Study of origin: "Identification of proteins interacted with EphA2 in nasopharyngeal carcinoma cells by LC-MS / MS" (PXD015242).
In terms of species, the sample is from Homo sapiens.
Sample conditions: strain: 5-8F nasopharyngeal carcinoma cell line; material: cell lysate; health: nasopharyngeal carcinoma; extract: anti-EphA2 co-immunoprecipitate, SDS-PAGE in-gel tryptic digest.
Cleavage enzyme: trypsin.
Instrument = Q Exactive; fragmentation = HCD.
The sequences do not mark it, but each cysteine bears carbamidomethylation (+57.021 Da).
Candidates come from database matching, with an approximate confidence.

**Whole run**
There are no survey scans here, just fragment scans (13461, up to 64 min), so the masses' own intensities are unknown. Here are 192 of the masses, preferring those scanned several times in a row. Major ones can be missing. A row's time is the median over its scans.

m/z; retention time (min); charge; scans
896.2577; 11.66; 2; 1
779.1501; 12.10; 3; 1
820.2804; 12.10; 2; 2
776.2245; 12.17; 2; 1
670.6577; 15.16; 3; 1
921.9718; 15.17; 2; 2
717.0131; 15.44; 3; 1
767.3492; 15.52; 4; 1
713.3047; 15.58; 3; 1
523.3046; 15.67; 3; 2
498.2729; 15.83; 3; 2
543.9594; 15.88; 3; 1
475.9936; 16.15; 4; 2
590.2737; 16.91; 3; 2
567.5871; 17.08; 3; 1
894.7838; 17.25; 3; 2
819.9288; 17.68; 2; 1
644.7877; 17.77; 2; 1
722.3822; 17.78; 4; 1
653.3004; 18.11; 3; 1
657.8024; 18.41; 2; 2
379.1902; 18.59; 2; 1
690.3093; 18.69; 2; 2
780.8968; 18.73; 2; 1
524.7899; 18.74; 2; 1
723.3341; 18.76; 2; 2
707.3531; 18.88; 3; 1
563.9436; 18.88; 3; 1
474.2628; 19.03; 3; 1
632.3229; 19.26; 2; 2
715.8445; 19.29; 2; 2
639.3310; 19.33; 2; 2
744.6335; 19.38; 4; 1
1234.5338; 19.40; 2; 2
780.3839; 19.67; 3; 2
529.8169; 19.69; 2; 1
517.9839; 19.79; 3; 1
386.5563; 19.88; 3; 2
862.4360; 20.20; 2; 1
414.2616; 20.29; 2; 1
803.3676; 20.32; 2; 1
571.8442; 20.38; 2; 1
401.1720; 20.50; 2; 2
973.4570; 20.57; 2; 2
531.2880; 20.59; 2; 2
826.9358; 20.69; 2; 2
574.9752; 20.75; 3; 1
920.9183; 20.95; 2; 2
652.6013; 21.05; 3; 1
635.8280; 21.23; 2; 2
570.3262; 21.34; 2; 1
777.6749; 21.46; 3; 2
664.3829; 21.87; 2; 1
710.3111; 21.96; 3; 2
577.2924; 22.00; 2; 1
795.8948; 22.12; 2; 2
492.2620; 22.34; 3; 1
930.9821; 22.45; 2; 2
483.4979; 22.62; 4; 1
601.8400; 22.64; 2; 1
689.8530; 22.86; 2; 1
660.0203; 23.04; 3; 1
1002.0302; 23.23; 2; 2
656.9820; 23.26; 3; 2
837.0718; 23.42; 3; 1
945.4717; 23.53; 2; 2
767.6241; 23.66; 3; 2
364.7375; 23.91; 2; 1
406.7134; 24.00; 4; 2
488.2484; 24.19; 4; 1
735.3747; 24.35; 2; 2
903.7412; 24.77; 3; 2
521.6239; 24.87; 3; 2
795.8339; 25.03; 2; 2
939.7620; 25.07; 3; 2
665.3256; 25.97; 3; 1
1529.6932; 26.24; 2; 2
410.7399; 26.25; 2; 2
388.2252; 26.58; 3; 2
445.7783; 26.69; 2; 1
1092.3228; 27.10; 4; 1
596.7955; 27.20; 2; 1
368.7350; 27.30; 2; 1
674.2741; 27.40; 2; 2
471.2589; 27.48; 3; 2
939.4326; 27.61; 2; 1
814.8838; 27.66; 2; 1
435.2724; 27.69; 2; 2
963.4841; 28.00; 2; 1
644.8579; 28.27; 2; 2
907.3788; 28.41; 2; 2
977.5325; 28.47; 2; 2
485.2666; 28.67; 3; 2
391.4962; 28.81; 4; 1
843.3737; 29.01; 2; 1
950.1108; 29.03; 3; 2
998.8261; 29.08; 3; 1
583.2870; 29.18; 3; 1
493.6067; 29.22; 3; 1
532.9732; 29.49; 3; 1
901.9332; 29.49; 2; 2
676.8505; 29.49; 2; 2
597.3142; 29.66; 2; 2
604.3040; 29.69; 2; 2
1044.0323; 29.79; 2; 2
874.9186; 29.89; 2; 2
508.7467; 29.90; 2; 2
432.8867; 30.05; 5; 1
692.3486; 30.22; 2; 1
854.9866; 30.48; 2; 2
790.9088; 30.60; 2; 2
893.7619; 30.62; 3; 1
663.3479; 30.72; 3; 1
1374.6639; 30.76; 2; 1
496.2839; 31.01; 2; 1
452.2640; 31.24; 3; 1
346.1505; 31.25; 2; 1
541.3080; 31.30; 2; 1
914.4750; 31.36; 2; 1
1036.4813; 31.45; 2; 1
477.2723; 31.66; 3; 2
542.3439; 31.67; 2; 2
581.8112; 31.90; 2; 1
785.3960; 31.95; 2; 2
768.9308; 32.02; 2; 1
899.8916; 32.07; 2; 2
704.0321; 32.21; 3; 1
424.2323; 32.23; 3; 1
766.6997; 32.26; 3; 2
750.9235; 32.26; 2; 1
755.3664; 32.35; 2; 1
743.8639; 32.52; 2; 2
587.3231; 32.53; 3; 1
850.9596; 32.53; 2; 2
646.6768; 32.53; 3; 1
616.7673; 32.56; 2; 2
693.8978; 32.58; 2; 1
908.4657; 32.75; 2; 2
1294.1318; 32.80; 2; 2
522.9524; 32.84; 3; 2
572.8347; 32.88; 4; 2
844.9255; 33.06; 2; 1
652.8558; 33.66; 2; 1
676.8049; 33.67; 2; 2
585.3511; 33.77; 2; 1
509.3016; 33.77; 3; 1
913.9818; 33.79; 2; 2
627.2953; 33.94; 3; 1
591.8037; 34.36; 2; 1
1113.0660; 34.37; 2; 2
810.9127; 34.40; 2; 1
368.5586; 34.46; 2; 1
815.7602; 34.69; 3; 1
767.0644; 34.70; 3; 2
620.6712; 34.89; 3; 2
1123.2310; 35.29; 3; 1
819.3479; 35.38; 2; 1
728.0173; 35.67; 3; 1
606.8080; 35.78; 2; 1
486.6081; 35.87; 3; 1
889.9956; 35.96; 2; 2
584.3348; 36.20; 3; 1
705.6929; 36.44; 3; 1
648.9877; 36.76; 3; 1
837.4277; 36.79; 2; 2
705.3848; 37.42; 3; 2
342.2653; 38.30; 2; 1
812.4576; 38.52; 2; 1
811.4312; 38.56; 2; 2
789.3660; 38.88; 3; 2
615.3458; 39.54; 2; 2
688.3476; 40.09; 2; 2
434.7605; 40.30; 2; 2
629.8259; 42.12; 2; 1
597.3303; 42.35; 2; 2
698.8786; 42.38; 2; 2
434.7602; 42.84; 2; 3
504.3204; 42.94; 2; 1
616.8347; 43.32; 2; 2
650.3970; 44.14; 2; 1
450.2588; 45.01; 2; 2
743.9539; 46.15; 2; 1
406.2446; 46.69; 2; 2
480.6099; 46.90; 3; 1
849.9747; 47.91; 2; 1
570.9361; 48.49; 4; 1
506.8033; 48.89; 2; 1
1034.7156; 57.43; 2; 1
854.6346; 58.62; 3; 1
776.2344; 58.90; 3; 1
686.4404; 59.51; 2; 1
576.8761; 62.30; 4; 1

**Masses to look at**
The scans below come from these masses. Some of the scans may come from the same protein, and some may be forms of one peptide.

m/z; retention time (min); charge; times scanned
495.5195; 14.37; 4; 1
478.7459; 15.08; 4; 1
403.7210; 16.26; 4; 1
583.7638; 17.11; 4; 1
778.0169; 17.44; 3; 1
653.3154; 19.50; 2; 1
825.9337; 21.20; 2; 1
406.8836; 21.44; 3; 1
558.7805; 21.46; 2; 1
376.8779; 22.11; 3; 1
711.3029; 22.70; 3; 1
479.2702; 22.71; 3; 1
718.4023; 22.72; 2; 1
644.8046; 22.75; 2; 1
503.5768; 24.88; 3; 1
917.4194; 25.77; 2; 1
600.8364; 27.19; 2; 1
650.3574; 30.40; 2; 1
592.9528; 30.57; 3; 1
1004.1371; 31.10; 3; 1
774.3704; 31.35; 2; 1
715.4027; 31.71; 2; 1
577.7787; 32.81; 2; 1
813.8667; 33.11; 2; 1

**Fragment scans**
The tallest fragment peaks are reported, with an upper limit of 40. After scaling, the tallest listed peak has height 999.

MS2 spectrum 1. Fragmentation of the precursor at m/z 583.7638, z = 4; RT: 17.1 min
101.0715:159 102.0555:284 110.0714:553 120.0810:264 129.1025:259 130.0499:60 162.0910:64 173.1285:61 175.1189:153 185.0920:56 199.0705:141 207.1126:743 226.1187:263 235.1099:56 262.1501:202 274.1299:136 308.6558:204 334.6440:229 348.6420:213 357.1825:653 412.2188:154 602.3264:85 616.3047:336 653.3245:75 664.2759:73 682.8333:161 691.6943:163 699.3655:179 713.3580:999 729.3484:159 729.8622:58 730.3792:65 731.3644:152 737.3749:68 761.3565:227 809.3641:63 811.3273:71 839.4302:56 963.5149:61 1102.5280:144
Fragment annotation: y1 at 175.1189 | y2 at 262.1501 | y5 at 616.3047 | y5^2+ at 308.6558 | y6 at 713.3580 | y6^2+ at 357.1825 | y13^2+ at 761.3565 | b7 at 811.3273 | b6-H2O at 664.2759 | internal-PQ at 226.1187 | imm Q at 101.0715 | imm E at 102.0555 | imm H at 110.0714 | imm F at 120.0810
Interpretation: M[Oxidation]KDFGSEPQM[Oxidation]ADHLPPQESR
Est. probability: 0.90

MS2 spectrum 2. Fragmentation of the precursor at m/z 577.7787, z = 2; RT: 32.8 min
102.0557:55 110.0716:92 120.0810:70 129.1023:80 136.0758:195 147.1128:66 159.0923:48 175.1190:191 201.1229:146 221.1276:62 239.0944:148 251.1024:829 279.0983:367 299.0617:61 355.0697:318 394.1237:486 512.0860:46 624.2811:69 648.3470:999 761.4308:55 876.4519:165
Fragment annotation: y1 at 175.1190 | y5 at 648.3470 | y6 at 761.4308 | y7 at 876.4519 | b2 at 279.0983 | b3 at 394.1237 | a2 at 251.1024 | imm F at 120.0810 | imm Y at 136.0758
Interpretation: DYDIPFTQR
Est. probability: 0.99

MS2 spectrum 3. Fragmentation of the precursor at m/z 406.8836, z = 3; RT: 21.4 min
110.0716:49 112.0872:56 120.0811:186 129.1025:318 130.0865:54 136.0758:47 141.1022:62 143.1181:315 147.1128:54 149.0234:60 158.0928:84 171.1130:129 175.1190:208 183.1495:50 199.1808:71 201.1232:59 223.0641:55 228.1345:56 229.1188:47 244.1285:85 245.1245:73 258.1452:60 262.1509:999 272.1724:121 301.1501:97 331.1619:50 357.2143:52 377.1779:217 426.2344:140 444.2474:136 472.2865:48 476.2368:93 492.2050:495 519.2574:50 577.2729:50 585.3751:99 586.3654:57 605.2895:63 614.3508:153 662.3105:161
Fragment annotation: y1 at 175.1190 | y2 at 262.1509 | y3 at 377.1779 | y4 at 492.2050 | y5 at 605.2895 | y6 at 662.3105 | b2 at 244.1285 | b3 at 357.2143 | b4 at 444.2474 | b6 at 614.3508 | y1-NH3 at 158.0928 | y2-NH3 at 245.1245 | b4-H2O at 426.2344 | internal-LG-CO at 143.1181 | internal-LG at 171.1130 | internal-LS at 201.1232 | internal-DL at 229.1188 | internal-SLG at 258.1452 | imm R-NH3 at 112.0872
Interpretation: KDLSLGLDDSR
Est. probability: 0.99

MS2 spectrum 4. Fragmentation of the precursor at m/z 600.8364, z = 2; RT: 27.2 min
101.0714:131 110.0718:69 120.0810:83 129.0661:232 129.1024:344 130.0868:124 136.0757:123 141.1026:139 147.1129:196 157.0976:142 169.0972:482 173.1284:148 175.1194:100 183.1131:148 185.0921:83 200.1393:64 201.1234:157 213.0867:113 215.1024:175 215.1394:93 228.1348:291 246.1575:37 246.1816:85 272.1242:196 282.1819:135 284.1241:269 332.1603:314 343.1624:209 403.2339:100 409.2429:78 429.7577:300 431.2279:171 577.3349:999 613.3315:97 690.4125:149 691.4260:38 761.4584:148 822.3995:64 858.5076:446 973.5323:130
Fragment annotation: y1 at 147.1129 | y7 at 761.4584 | y8 at 858.5076 | y8^2+ at 429.7577 | y9 at 973.5323 | b2 at 228.1348 | b3 at 343.1624 | y1-H2O at 129.1024 | y1-NH3 at 130.0868 | a2 at 200.1393
Interpretation: NIDPKAADTKK
Est. probability: 0.70

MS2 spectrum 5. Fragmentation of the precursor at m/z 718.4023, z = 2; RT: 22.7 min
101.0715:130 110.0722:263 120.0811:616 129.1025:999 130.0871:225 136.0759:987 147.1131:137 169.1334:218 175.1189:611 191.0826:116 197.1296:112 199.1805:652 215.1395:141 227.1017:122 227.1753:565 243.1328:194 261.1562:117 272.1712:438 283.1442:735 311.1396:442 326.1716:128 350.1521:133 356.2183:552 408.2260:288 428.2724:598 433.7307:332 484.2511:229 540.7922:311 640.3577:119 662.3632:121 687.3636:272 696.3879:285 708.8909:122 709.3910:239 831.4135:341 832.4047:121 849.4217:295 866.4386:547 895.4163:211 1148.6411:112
Fragment annotation: y1 at 175.1189 | y2 at 272.1712 | y3 at 428.2724 | y5 at 640.3577 | y7^2+ at 433.7307 | y8^2+ at 484.2511 | y9^2+ at 540.7922 | b2 at 227.1753 | b3 at 356.2183 | y7-NH3 at 849.4217 | a2 at 199.1805 | p-H2O^2+ at 709.3910 | internal-LT-H2O at 197.1296 | internal-LT at 215.1395 | internal-PE at 227.1017 | internal-LE at 243.1328
Interpretation: ILELTPEPDRPR
Est. probability: 0.99

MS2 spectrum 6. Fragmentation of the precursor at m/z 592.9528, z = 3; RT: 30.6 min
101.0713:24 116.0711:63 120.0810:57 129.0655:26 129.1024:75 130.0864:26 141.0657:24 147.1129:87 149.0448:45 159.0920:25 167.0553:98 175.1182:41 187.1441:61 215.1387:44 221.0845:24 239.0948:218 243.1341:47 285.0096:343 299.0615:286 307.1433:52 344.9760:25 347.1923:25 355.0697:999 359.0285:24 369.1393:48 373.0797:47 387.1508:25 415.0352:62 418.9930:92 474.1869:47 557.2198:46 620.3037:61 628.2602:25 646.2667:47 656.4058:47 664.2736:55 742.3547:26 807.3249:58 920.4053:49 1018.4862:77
Fragment annotation: y1 at 147.1129 | y3 at 347.1923 | y5 at 620.3037 | y11 at 1018.4862 | b5 at 474.1869 | b7 at 646.2667 | y1-H2O at 129.1024 | y1-NH3 at 130.0864 | b6-H2O at 557.2198 | b7-H2O at 628.2602 | imm W at 159.0920
Interpretation: PSSSDTALGGGGGLSWAEK
Est. probability: 0.90

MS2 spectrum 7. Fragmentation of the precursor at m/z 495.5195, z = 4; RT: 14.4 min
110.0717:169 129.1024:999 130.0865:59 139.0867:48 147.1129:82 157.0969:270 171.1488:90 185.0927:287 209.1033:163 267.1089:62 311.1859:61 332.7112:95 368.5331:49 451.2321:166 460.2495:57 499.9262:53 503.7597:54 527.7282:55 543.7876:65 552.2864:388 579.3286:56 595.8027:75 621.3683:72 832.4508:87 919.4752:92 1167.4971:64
Fragment annotation: y1 at 147.1129 | y8 at 832.4508 | y9 at 919.4752 | y9^2+ at 460.2495 | y10^2+ at 503.7597 | y11^2+ at 552.2864 | y11^3+ at 368.5331 | y12^2+ at 595.8027 | b5 at 621.3683 | b5^2+ at 311.1859 | y1-H2O at 129.1024 | y1-NH3 at 130.0865 | y9-H2O^2+ at 451.2321 | imm H at 110.0717
Interpretation: IKIEHAPSPSSGGTLKNDK
Est. probability: 0.90

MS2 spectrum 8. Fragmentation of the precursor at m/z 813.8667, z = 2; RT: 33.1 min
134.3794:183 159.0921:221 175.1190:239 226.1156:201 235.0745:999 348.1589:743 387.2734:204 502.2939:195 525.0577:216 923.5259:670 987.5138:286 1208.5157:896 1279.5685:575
Fragment annotation: y1 at 175.1190 | y3 at 387.2734 | y4 at 502.2939 | y10 at 1208.5157 | y11 at 1279.5685 | b2 at 235.0745 | b3 at 348.1589 | imm W at 159.0921
Interpretation: M[Oxidation]SLASCGTDWDIVR
Est. probability: 0.90

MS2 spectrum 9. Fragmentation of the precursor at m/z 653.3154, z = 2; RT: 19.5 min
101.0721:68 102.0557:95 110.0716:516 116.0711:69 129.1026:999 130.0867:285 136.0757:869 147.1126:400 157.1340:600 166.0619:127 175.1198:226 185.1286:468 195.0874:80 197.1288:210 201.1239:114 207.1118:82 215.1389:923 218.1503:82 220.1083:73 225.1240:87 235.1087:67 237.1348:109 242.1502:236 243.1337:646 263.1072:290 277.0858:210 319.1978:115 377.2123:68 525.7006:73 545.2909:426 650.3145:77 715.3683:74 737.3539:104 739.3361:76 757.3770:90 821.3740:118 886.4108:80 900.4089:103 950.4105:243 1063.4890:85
Fragment annotation: y1 at 147.1126 | y2 at 218.1503 | y3 at 319.1978 | y5 at 545.2909 | y7 at 821.3740 | y8 at 950.4105 | y9 at 1063.4890 | b2 at 243.1337 | y1-H2O at 129.1026 | y1-NH3 at 130.0867 | y2-NH3 at 201.1239 | y7-CH4SO at 757.3770 | y8-CH4SO at 886.4108 | b2-H2O at 225.1240 | a1 at 102.0557 | a2 at 215.1389
Interpretation: ELLEM[Oxidation]EPETAK
Est. probability: 0.99

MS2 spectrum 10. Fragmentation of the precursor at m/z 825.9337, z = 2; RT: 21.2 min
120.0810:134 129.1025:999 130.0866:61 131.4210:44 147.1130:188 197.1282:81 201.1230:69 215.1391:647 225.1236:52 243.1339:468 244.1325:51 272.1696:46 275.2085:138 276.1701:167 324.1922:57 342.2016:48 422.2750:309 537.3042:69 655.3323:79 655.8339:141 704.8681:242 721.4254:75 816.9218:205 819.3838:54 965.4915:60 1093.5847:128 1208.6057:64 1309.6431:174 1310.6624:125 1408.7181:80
Fragment annotation: y1 at 147.1130 | y2 at 275.2085 | y3 at 422.2750 | y4 at 537.3042 | y6 at 721.4254 | y8 at 965.4915 | y9 at 1093.5847 | y10 at 1208.6057 | y11 at 1309.6431 | y11^2+ at 655.3323 | y12 at 1408.7181 | y12^2+ at 704.8681 | b2 at 243.1339 | b3 at 342.2016 | y1-H2O at 129.1025 | y1-NH3 at 130.0866 | b2-H2O at 225.1236 | b3-H2O at 324.1922 | a2 at 215.1391 | p-H2O^2+ at 816.9218 | internal-VT at 201.1230 | internal-FK at 276.1701 | imm F at 120.0810
Interpretation: EIVTDKEDALDFKK
Est. probability: 0.99

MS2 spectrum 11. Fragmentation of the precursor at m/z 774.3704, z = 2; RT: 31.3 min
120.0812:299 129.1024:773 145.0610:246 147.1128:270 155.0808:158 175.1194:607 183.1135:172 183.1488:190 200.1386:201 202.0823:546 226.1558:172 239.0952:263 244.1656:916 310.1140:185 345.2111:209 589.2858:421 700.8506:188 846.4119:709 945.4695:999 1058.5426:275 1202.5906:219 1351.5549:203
Fragment annotation: y1 at 147.1128 | y2 at 244.1656 | y3 at 345.2111 | y5 at 589.2858 | y8 at 945.4695 | y9 at 1058.5426 | y11 at 1202.5906 | b2 at 145.0610 | b3 at 202.0823 | y1-H2O at 129.1024 | y2-H2O at 226.1558
Interpretation: SGGGSSGLGLWEDTPK
Est. probability: 0.99

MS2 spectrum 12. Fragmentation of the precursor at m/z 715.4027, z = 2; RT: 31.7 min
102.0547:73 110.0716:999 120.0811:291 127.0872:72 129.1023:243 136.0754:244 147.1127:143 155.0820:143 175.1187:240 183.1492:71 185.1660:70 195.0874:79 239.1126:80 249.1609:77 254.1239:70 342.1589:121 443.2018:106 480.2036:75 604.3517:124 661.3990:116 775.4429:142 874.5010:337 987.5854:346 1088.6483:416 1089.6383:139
Fragment annotation: y1 at 175.1187 | y5 at 661.3990 | y6 at 775.4429 | y7 at 874.5010 | y8 at 987.5854 | y9 at 1088.6483 | b3 at 342.1589 | b4 at 443.2018 | y10-H2O^2+ at 604.3517 | internal-GH at 195.0874 | internal-HT at 239.1126 | imm H at 110.0716 | imm F at 120.0811 | imm Y at 136.0754
Interpretation: FGHTLVNPLLYR
Est. probability: 0.99

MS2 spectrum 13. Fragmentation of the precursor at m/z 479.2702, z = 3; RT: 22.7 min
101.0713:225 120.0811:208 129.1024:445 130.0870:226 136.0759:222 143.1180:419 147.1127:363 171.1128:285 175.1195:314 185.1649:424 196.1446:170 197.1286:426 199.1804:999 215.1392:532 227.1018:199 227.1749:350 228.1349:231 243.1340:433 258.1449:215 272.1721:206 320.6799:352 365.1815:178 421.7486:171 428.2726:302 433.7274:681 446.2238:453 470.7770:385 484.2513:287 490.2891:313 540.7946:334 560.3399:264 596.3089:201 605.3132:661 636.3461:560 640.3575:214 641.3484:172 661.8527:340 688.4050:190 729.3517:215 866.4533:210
Same neutral mass as scan 5, in a different charge state and at about the same time. The peaks in common include scan 5's b2, y1, y2, y3, y5, y7^2+, y8^2+ and y9^2+.
Fragment annotation: y1 at 175.1195 | y2 at 272.1721 | y3 at 428.2726 | y5 at 640.3575 | y5^2+ at 320.6799 | y7 at 866.4533 | y7^2+ at 433.7274 | y8^2+ at 484.2513 | y9^2+ at 540.7946 | y10^2+ at 605.3132 | y11^2+ at 661.8527 | b2 at 227.1749 | y10-H2O^2+ at 596.3089 | a2 at 199.1804 | internal-LT-H2O at 197.1286 | internal-LT at 215.1392 | internal-PE at 227.1018 | internal-LE at 243.1340
Interpretation: ILELTPEPDRPR
Est. probability: 0.99

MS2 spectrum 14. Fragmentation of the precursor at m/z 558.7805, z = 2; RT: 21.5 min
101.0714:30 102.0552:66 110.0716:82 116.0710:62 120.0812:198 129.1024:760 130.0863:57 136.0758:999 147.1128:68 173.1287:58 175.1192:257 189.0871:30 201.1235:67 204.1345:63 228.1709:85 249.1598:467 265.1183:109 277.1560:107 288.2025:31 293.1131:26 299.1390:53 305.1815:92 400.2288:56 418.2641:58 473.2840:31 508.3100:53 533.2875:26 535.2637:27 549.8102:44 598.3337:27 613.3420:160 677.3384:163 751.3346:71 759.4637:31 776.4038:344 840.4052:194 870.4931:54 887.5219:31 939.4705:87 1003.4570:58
Fragment annotation: y1 at 175.1192 | y2 at 288.2025 | y4 at 473.2840 | y6 at 677.3384 | y7 at 840.4052 | y8 at 1003.4570 | b2 at 277.1560 | y6-CH4SO at 613.3420 | y7-CH4SO at 776.4038 | y8-CH4SO at 939.4705 | a2 at 249.1598 | imm Y at 136.0758
Interpretation: IYYGM[Oxidation]NALR
Est. probability: 0.99
Probable second peptide in the scan: VKQLIDITGK [z=2] - y1 at 147.1128 | y2 at 204.1345 | b2 at 228.1709 | y3 at 305.1815 | y4 at 418.2641 | y7 at 759.4637 | y8 at 887.5219

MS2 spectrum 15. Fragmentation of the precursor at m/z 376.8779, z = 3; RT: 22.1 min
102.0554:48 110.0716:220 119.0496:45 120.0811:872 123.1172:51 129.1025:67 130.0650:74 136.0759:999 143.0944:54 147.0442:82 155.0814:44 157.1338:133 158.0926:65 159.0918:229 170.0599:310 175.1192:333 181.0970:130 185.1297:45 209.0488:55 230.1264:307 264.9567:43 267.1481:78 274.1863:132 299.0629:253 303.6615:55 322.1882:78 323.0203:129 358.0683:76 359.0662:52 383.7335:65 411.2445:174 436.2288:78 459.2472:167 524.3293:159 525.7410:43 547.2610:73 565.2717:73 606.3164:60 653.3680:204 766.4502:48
Fragment annotation: y1 at 175.1192 | y2 at 274.1863 | y3 at 411.2445 | y4 at 524.3293 | y5 at 653.3680 | y6 at 766.4502 | y6^2+ at 383.7335 | y1-NH3 at 158.0926 | imm E at 102.0554 | imm H at 110.0716 | imm Y at 136.0759
Interpretation: YQALELHVR
Est. probability: 0.99

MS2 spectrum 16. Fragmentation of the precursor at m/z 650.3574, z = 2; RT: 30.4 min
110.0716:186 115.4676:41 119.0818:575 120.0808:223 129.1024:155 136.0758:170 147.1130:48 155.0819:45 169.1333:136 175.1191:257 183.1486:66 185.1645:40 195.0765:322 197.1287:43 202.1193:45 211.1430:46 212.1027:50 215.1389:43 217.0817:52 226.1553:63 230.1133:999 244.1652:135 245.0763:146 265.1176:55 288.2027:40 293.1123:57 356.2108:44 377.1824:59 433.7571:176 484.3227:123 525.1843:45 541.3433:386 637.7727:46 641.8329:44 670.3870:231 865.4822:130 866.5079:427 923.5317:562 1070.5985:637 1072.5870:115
Fragment annotation: y1 at 175.1191 | y4 at 484.3227 | y5 at 541.3433 | y6 at 670.3870 | y8 at 866.5079 | y8^2+ at 433.7571 | y9 at 923.5317 | y10 at 1070.5985 | b2 at 230.1133 | b3 at 377.1824 | b2-H2O at 212.1027 | a2 at 202.1193 | internal-GP at 155.0819 | internal-PV-CO at 169.1333 | internal-PL-CO at 183.1486 | internal-PV at 197.1287 | internal-PL at 211.1430 | imm F at 120.0808
Interpretation: TQFGPVEGPLVR
Est. probability: 0.99

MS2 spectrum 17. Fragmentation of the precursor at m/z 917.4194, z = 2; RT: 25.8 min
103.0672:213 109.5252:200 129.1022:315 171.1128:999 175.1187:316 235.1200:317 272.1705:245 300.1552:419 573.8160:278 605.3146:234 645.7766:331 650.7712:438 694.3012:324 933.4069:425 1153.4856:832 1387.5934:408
Fragment annotation: y1 at 175.1187 | y2 at 272.1705 | y8 at 933.4069 | y10 at 1153.4856 | y11^2+ at 645.7766 | y12 at 1387.5934 | y12^2+ at 694.3012 | b2 at 171.1128 | b3 at 300.1552 | internal-PH at 235.1200
Interpretation: VAEFPHGYGSCDEIPR
Est. probability: 0.99

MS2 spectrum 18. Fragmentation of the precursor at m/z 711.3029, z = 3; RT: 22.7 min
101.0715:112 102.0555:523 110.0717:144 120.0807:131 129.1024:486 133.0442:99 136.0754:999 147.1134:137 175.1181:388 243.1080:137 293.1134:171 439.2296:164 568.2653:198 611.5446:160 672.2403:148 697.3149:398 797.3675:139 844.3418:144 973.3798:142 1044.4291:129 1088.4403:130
Fragment annotation: y1 at 175.1181 | y3 at 439.2296 | y4 at 568.2653 | y5 at 697.3149 | y6 at 844.3418 | y7 at 973.3798 | y8 at 1044.4291 | b8 at 1088.4403 | internal-EY at 293.1134 | imm E at 102.0555 | imm Y at 136.0754
Interpretation: KVM[Oxidation]EYEYEAEM[Oxidation]EETYR
Est. probability: 0.90

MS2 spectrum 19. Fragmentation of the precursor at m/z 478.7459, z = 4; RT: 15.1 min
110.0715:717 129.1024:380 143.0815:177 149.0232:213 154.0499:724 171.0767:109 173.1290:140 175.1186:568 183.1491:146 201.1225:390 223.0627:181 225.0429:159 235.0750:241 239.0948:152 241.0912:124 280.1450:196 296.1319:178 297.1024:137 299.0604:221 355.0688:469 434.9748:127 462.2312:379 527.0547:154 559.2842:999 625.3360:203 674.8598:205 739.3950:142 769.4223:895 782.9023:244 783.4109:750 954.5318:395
Fragment annotation: y1 at 175.1186 | y4 at 462.2312 | y5 at 559.2842 | y5^2+ at 280.1450 | y7 at 769.4223 | y9 at 954.5318 | y12^2+ at 625.3360 | y13^2+ at 674.8598 | y14^2+ at 739.3950 | y15^2+ at 782.9023 | b2 at 201.1225 | a2 at 173.1290 | internal-SM[Oxidation] at 235.0750 | imm H at 110.0715
Interpretation: ISM[Oxidation]SEVASHGKPLPSAER
Est. probability: 0.99

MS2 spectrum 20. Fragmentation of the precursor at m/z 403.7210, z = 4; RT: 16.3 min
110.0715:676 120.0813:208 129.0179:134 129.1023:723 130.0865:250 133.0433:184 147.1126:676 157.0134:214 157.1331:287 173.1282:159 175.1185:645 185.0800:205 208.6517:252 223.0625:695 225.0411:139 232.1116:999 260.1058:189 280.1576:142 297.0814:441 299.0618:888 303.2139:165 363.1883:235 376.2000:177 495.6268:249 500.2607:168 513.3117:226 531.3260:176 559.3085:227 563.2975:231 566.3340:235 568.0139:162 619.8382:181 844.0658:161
Fragment annotation: no assignments
Interpretation: unassigned

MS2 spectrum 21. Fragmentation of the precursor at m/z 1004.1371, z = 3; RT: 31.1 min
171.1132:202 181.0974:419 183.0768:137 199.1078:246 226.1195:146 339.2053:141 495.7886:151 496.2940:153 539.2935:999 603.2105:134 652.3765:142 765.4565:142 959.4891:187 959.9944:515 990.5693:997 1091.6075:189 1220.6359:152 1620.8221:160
Fragment annotation: y5 at 539.2935 | y6 at 652.3765 | y7 at 765.4565 | y9 at 990.5693 | y9^2+ at 495.7886 | y10 at 1091.6075 | y15 at 1620.8221 | y18^2+ at 959.4891 | b2-H2O at 183.0768 | b6-H2O at 603.2105 | internal-GL at 171.1132 | internal-PT-H2O at 181.0974 | internal-PT at 199.1078 | internal-QP at 226.1195 | y9^2+ isotope at 496.2940
Interpretation: EAGTDM[Oxidation]QESQPTVGLDDETPQLLGPTHK
Est. probability: 0.90

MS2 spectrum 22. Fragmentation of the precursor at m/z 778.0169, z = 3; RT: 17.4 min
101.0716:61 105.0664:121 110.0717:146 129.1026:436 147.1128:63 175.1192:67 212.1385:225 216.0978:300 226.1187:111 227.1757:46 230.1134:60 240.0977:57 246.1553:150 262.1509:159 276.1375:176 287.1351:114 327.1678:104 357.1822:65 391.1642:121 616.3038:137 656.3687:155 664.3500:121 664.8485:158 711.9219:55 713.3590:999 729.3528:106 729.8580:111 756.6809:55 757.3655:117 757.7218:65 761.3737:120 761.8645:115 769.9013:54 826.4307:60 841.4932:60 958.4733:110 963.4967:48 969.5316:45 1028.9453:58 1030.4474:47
The same neutral mass as scan 1, in a different charge state and at about the same time. Recurring here: that scan's y1, y2, y5, y6 and y6^2+.
Fragment annotation: y1 at 175.1192 | y2 at 262.1509 | y5 at 616.3038 | y6 at 713.3590 | y6^2+ at 357.1822 | y7 at 826.4307 | y8 at 963.4967 | y18^2+ at 1028.9453 | b2 at 276.1375 | b3 at 391.1642 | b2-CH4SO at 212.1385 | b3-CH4SO at 327.1678 | p-CH4SO^3+ at 756.6809 | internal-PQ at 226.1187 | imm Q at 101.0716 | imm H at 110.0717
Interpretation: M[Oxidation]KDFGSEPQM[Oxidation]ADHLPPQESR
Est. probability: 0.90

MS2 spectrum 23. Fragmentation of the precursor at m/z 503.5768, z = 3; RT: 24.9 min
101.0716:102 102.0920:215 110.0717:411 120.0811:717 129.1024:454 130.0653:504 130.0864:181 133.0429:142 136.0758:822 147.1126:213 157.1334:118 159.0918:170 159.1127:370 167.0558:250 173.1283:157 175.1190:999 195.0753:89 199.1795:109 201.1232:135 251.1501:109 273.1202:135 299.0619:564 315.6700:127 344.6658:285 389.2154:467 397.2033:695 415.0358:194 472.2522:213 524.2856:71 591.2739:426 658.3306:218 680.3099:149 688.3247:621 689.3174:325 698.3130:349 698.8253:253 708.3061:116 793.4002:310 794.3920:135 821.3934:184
Fragment annotation: y1 at 175.1190 | y3 at 389.2154 | y5 at 591.2739 | y6 at 688.3247 | y6^2+ at 344.6658 | y11^2+ at 698.3130 | b2 at 201.1232 | b4 at 472.2522 | b5 at 658.3306 | b6 at 821.3934 | y2-NH3 at 273.1202 | y11-H2O^2+ at 689.3174 | a2 at 173.1283 | a6 at 793.4002 | imm Y at 136.0758 | imm W at 159.0918
Interpretation: LSDRWYPSDVDR
Est. probability: 0.99

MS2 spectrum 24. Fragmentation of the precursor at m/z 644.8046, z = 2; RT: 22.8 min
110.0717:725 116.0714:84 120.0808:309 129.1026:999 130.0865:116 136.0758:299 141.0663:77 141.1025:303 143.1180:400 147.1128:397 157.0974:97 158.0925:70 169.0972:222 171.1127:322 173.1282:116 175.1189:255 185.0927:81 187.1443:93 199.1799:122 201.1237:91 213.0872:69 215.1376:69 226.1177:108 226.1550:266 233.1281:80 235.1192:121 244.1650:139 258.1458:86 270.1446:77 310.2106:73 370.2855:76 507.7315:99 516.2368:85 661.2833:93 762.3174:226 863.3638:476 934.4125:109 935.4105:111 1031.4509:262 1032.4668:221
Fragment annotation: y1 at 175.1189 | y4 at 661.2833 | y5 at 762.3174 | y6 at 863.3638 | y7 at 934.4125 | y8 at 1031.4509 | y8^2+ at 516.2368 | b2 at 171.1127 | b3 at 258.1458 | y1-NH3 at 158.0925 | a2 at 143.1180 | internal-PAT at 270.1446 | imm Y at 136.0758 | y7 isotope at 935.4105
Interpretation: GLSPATTYYCR
Est. probability: 0.99

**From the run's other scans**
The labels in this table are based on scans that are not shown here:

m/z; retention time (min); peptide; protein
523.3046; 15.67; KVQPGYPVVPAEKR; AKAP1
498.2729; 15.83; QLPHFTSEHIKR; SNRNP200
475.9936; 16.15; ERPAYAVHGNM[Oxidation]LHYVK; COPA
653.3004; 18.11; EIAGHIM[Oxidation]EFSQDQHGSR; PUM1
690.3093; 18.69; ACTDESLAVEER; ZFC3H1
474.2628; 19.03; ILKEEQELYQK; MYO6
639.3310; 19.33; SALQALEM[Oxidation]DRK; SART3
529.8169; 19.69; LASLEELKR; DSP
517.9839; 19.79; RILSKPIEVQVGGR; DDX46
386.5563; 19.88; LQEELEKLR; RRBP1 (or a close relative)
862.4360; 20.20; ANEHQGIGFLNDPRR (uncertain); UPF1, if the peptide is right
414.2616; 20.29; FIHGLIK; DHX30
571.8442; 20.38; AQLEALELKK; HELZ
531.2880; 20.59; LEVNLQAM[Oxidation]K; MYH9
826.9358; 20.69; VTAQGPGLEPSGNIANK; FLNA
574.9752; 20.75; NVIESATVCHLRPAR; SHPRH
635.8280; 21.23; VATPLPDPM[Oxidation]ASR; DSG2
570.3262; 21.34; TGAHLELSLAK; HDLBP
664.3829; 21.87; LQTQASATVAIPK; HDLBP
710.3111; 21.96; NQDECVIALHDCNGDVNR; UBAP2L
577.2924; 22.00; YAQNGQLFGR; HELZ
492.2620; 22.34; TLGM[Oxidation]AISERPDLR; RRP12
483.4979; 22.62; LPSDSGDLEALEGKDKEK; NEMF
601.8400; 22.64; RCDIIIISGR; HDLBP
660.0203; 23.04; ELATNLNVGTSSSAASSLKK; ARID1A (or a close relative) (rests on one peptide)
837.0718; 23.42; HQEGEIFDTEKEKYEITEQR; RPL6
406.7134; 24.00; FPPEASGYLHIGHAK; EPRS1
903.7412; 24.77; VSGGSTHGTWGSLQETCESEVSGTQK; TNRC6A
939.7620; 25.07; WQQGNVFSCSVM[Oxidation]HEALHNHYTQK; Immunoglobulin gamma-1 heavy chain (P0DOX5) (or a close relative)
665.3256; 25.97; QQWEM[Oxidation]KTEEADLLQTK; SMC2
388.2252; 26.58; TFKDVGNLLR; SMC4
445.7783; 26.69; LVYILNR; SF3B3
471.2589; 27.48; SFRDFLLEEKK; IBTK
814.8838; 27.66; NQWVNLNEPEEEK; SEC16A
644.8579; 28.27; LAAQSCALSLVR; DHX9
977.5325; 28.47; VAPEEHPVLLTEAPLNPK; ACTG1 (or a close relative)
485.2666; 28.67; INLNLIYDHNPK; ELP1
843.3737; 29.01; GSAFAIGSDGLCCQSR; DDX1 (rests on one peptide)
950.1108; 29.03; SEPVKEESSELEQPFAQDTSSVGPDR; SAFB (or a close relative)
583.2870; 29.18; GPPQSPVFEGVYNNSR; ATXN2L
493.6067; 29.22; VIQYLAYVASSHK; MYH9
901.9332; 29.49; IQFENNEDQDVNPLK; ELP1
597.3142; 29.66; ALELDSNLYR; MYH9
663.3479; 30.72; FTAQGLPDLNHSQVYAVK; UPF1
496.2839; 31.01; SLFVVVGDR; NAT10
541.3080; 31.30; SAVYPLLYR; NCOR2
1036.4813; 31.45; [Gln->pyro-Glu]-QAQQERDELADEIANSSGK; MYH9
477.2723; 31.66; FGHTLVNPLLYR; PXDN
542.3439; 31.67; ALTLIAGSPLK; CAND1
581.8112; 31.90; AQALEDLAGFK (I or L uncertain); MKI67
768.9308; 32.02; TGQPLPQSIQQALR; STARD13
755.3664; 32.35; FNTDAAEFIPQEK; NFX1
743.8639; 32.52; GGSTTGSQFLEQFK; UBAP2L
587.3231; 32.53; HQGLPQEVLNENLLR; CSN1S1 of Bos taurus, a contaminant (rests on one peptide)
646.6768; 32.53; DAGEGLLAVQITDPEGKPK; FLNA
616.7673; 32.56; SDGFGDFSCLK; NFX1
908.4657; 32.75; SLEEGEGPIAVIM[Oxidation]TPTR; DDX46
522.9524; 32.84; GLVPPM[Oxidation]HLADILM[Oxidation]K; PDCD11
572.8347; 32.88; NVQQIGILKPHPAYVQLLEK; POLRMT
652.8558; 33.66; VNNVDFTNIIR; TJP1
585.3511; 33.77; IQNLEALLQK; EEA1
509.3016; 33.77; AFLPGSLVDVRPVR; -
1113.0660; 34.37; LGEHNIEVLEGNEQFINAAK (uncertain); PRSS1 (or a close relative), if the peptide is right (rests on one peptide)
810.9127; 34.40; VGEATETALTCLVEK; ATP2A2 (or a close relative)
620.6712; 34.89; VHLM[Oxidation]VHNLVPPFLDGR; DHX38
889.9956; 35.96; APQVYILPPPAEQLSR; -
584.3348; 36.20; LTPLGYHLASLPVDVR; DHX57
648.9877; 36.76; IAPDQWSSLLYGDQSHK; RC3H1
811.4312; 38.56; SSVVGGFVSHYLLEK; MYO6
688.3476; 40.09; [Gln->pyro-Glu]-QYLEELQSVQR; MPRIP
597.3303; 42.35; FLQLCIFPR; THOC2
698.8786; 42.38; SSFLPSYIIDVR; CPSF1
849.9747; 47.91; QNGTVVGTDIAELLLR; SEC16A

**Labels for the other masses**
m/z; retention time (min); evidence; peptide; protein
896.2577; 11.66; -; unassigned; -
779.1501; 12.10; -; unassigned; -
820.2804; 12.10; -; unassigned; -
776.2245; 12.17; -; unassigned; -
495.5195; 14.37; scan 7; IKIEHAPSPSSGGTLKNDK; CDK13
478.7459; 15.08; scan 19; ISM[Oxidation]SEVASHGKPLPSAER; RC3H1
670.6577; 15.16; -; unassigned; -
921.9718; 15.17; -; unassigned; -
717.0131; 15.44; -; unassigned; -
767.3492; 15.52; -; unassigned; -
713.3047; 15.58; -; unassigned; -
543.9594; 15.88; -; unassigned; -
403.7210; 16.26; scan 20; unassigned; -
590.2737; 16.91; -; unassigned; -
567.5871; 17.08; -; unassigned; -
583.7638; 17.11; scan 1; M[Oxidation]KDFGSEPQM[Oxidation]ADHLPPQESR; YLPM1
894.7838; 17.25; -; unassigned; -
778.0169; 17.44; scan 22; M[Oxidation]KDFGSEPQM[Oxidation]ADHLPPQESR; YLPM1
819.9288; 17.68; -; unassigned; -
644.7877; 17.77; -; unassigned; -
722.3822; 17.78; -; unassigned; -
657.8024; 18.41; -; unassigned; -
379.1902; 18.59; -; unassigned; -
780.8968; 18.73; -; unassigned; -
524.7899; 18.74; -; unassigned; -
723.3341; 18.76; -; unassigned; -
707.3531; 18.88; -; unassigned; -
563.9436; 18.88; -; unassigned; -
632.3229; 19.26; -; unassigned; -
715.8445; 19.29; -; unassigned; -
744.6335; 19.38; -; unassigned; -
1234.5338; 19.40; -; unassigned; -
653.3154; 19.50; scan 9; ELLEM[Oxidation]EPETAK; DICER1
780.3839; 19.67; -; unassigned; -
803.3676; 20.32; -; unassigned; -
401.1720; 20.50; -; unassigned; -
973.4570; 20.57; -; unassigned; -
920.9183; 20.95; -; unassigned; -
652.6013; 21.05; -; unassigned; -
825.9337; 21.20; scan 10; EIVTDKEDALDFKK; CDK13
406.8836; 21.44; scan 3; KDLSLGLDDSR; CDK13
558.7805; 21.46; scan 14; IYYGM[Oxidation]NALR; TTF1
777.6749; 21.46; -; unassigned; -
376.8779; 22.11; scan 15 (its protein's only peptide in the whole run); YQALELHVR; ZFAT (rests on one peptide)
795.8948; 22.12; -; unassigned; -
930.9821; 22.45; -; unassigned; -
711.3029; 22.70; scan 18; KVM[Oxidation]EYEYEAEM[Oxidation]EETYR; YLPM1
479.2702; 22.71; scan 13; ILELTPEPDRPR; CDK13
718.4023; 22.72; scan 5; ILELTPEPDRPR; CDK13
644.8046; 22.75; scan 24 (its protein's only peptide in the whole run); GLSPATTYYCR; FNDC3A (rests on one peptide)
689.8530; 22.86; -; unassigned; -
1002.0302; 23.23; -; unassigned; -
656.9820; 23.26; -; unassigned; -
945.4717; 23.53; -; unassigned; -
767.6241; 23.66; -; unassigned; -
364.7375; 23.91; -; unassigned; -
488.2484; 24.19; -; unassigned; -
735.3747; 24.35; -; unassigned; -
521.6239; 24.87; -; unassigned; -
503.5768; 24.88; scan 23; LSDRWYPSDVDR; YLPM1
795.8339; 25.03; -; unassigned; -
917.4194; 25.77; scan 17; VAEFPHGYGSCDEIPR; PXDN
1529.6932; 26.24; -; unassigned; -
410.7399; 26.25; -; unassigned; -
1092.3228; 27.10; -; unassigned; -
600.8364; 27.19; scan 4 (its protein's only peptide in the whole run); NIDPKAADTKK (uncertain); FAM227A, if the peptide is right (rests on one peptide)
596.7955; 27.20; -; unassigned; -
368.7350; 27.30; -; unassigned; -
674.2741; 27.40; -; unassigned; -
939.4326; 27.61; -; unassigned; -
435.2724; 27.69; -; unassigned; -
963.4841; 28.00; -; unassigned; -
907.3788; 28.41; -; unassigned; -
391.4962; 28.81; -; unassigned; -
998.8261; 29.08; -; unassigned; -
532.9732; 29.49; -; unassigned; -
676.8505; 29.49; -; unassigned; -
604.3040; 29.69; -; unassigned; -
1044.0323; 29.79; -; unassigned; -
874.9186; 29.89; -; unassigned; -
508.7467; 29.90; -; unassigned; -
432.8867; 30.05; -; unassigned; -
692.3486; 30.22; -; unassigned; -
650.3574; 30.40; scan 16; TQFGPVEGPLVR; PRDM10
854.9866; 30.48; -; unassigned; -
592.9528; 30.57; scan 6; PSSSDTALGGGGGLSWAEK; CDK13
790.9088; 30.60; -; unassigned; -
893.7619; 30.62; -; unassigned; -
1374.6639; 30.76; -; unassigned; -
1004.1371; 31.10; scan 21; EAGTDM[Oxidation]QESQPTVGLDDETPQLLGPTHK; TTF1
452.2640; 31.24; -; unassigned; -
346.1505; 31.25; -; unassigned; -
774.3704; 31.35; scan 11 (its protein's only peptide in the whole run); SGGGSSGLGLWEDTPK; GIGYF1 (rests on one peptide)
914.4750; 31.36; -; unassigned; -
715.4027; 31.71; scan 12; FGHTLVNPLLYR; PXDN
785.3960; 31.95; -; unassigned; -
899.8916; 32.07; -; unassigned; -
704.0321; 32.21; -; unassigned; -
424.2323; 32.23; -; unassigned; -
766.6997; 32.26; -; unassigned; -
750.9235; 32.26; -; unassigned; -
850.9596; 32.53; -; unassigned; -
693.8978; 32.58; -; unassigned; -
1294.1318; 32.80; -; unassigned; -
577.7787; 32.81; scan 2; DYDIPFTQR; ZC3H6
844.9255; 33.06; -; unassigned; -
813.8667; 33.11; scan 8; M[Oxidation]SLASCGTDWDIVR; DHX38
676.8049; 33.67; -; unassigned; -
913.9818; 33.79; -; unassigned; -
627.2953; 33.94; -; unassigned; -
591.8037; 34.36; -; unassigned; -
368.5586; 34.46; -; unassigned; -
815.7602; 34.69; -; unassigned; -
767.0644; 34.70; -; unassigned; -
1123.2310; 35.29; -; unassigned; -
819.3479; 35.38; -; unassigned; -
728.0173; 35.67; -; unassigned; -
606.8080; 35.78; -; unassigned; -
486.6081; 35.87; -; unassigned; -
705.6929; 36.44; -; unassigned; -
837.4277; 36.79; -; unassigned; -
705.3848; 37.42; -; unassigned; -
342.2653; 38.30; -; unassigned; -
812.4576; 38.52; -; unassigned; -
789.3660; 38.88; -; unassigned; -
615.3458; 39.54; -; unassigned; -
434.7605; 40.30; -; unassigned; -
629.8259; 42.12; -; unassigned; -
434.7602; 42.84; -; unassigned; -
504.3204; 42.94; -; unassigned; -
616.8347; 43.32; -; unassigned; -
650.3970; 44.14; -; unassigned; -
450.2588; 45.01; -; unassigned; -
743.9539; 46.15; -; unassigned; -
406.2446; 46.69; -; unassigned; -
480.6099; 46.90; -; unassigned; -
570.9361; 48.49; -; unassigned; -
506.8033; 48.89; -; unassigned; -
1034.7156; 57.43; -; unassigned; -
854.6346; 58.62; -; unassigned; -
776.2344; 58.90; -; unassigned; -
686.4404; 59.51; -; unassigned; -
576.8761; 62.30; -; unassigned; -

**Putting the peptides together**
- Scans 1, 18, 22 and 23: 3 peptides of YLP motif-containing protein 1 (YLPM1, P49750). These scans cover residues 1401-1412, 1476-1495 and 1895-1910 of its 2146 residues.
- Scans 3, 5, 6, 7, 10 and 13: 5 peptides of Cyclin-dependent kinase 13 (CDK13, Q14004). These scans cover residues 2-20, 518-536, 769-782, 1045-1055 and 1242-1253 of its 1512 residues.
- Scans 12 and 17: 2 peptides of Peroxidasin homolog (PXDN, Q92626). These scans cover residues 1072-1083 and 1291-1306 of its 1479 residues.
- Scans 14 and 21: 2 peptides of Transcription termination factor 1 (TTF1, Q15361). These scans cover residues 245-272 and 755-763 of its 905 residues.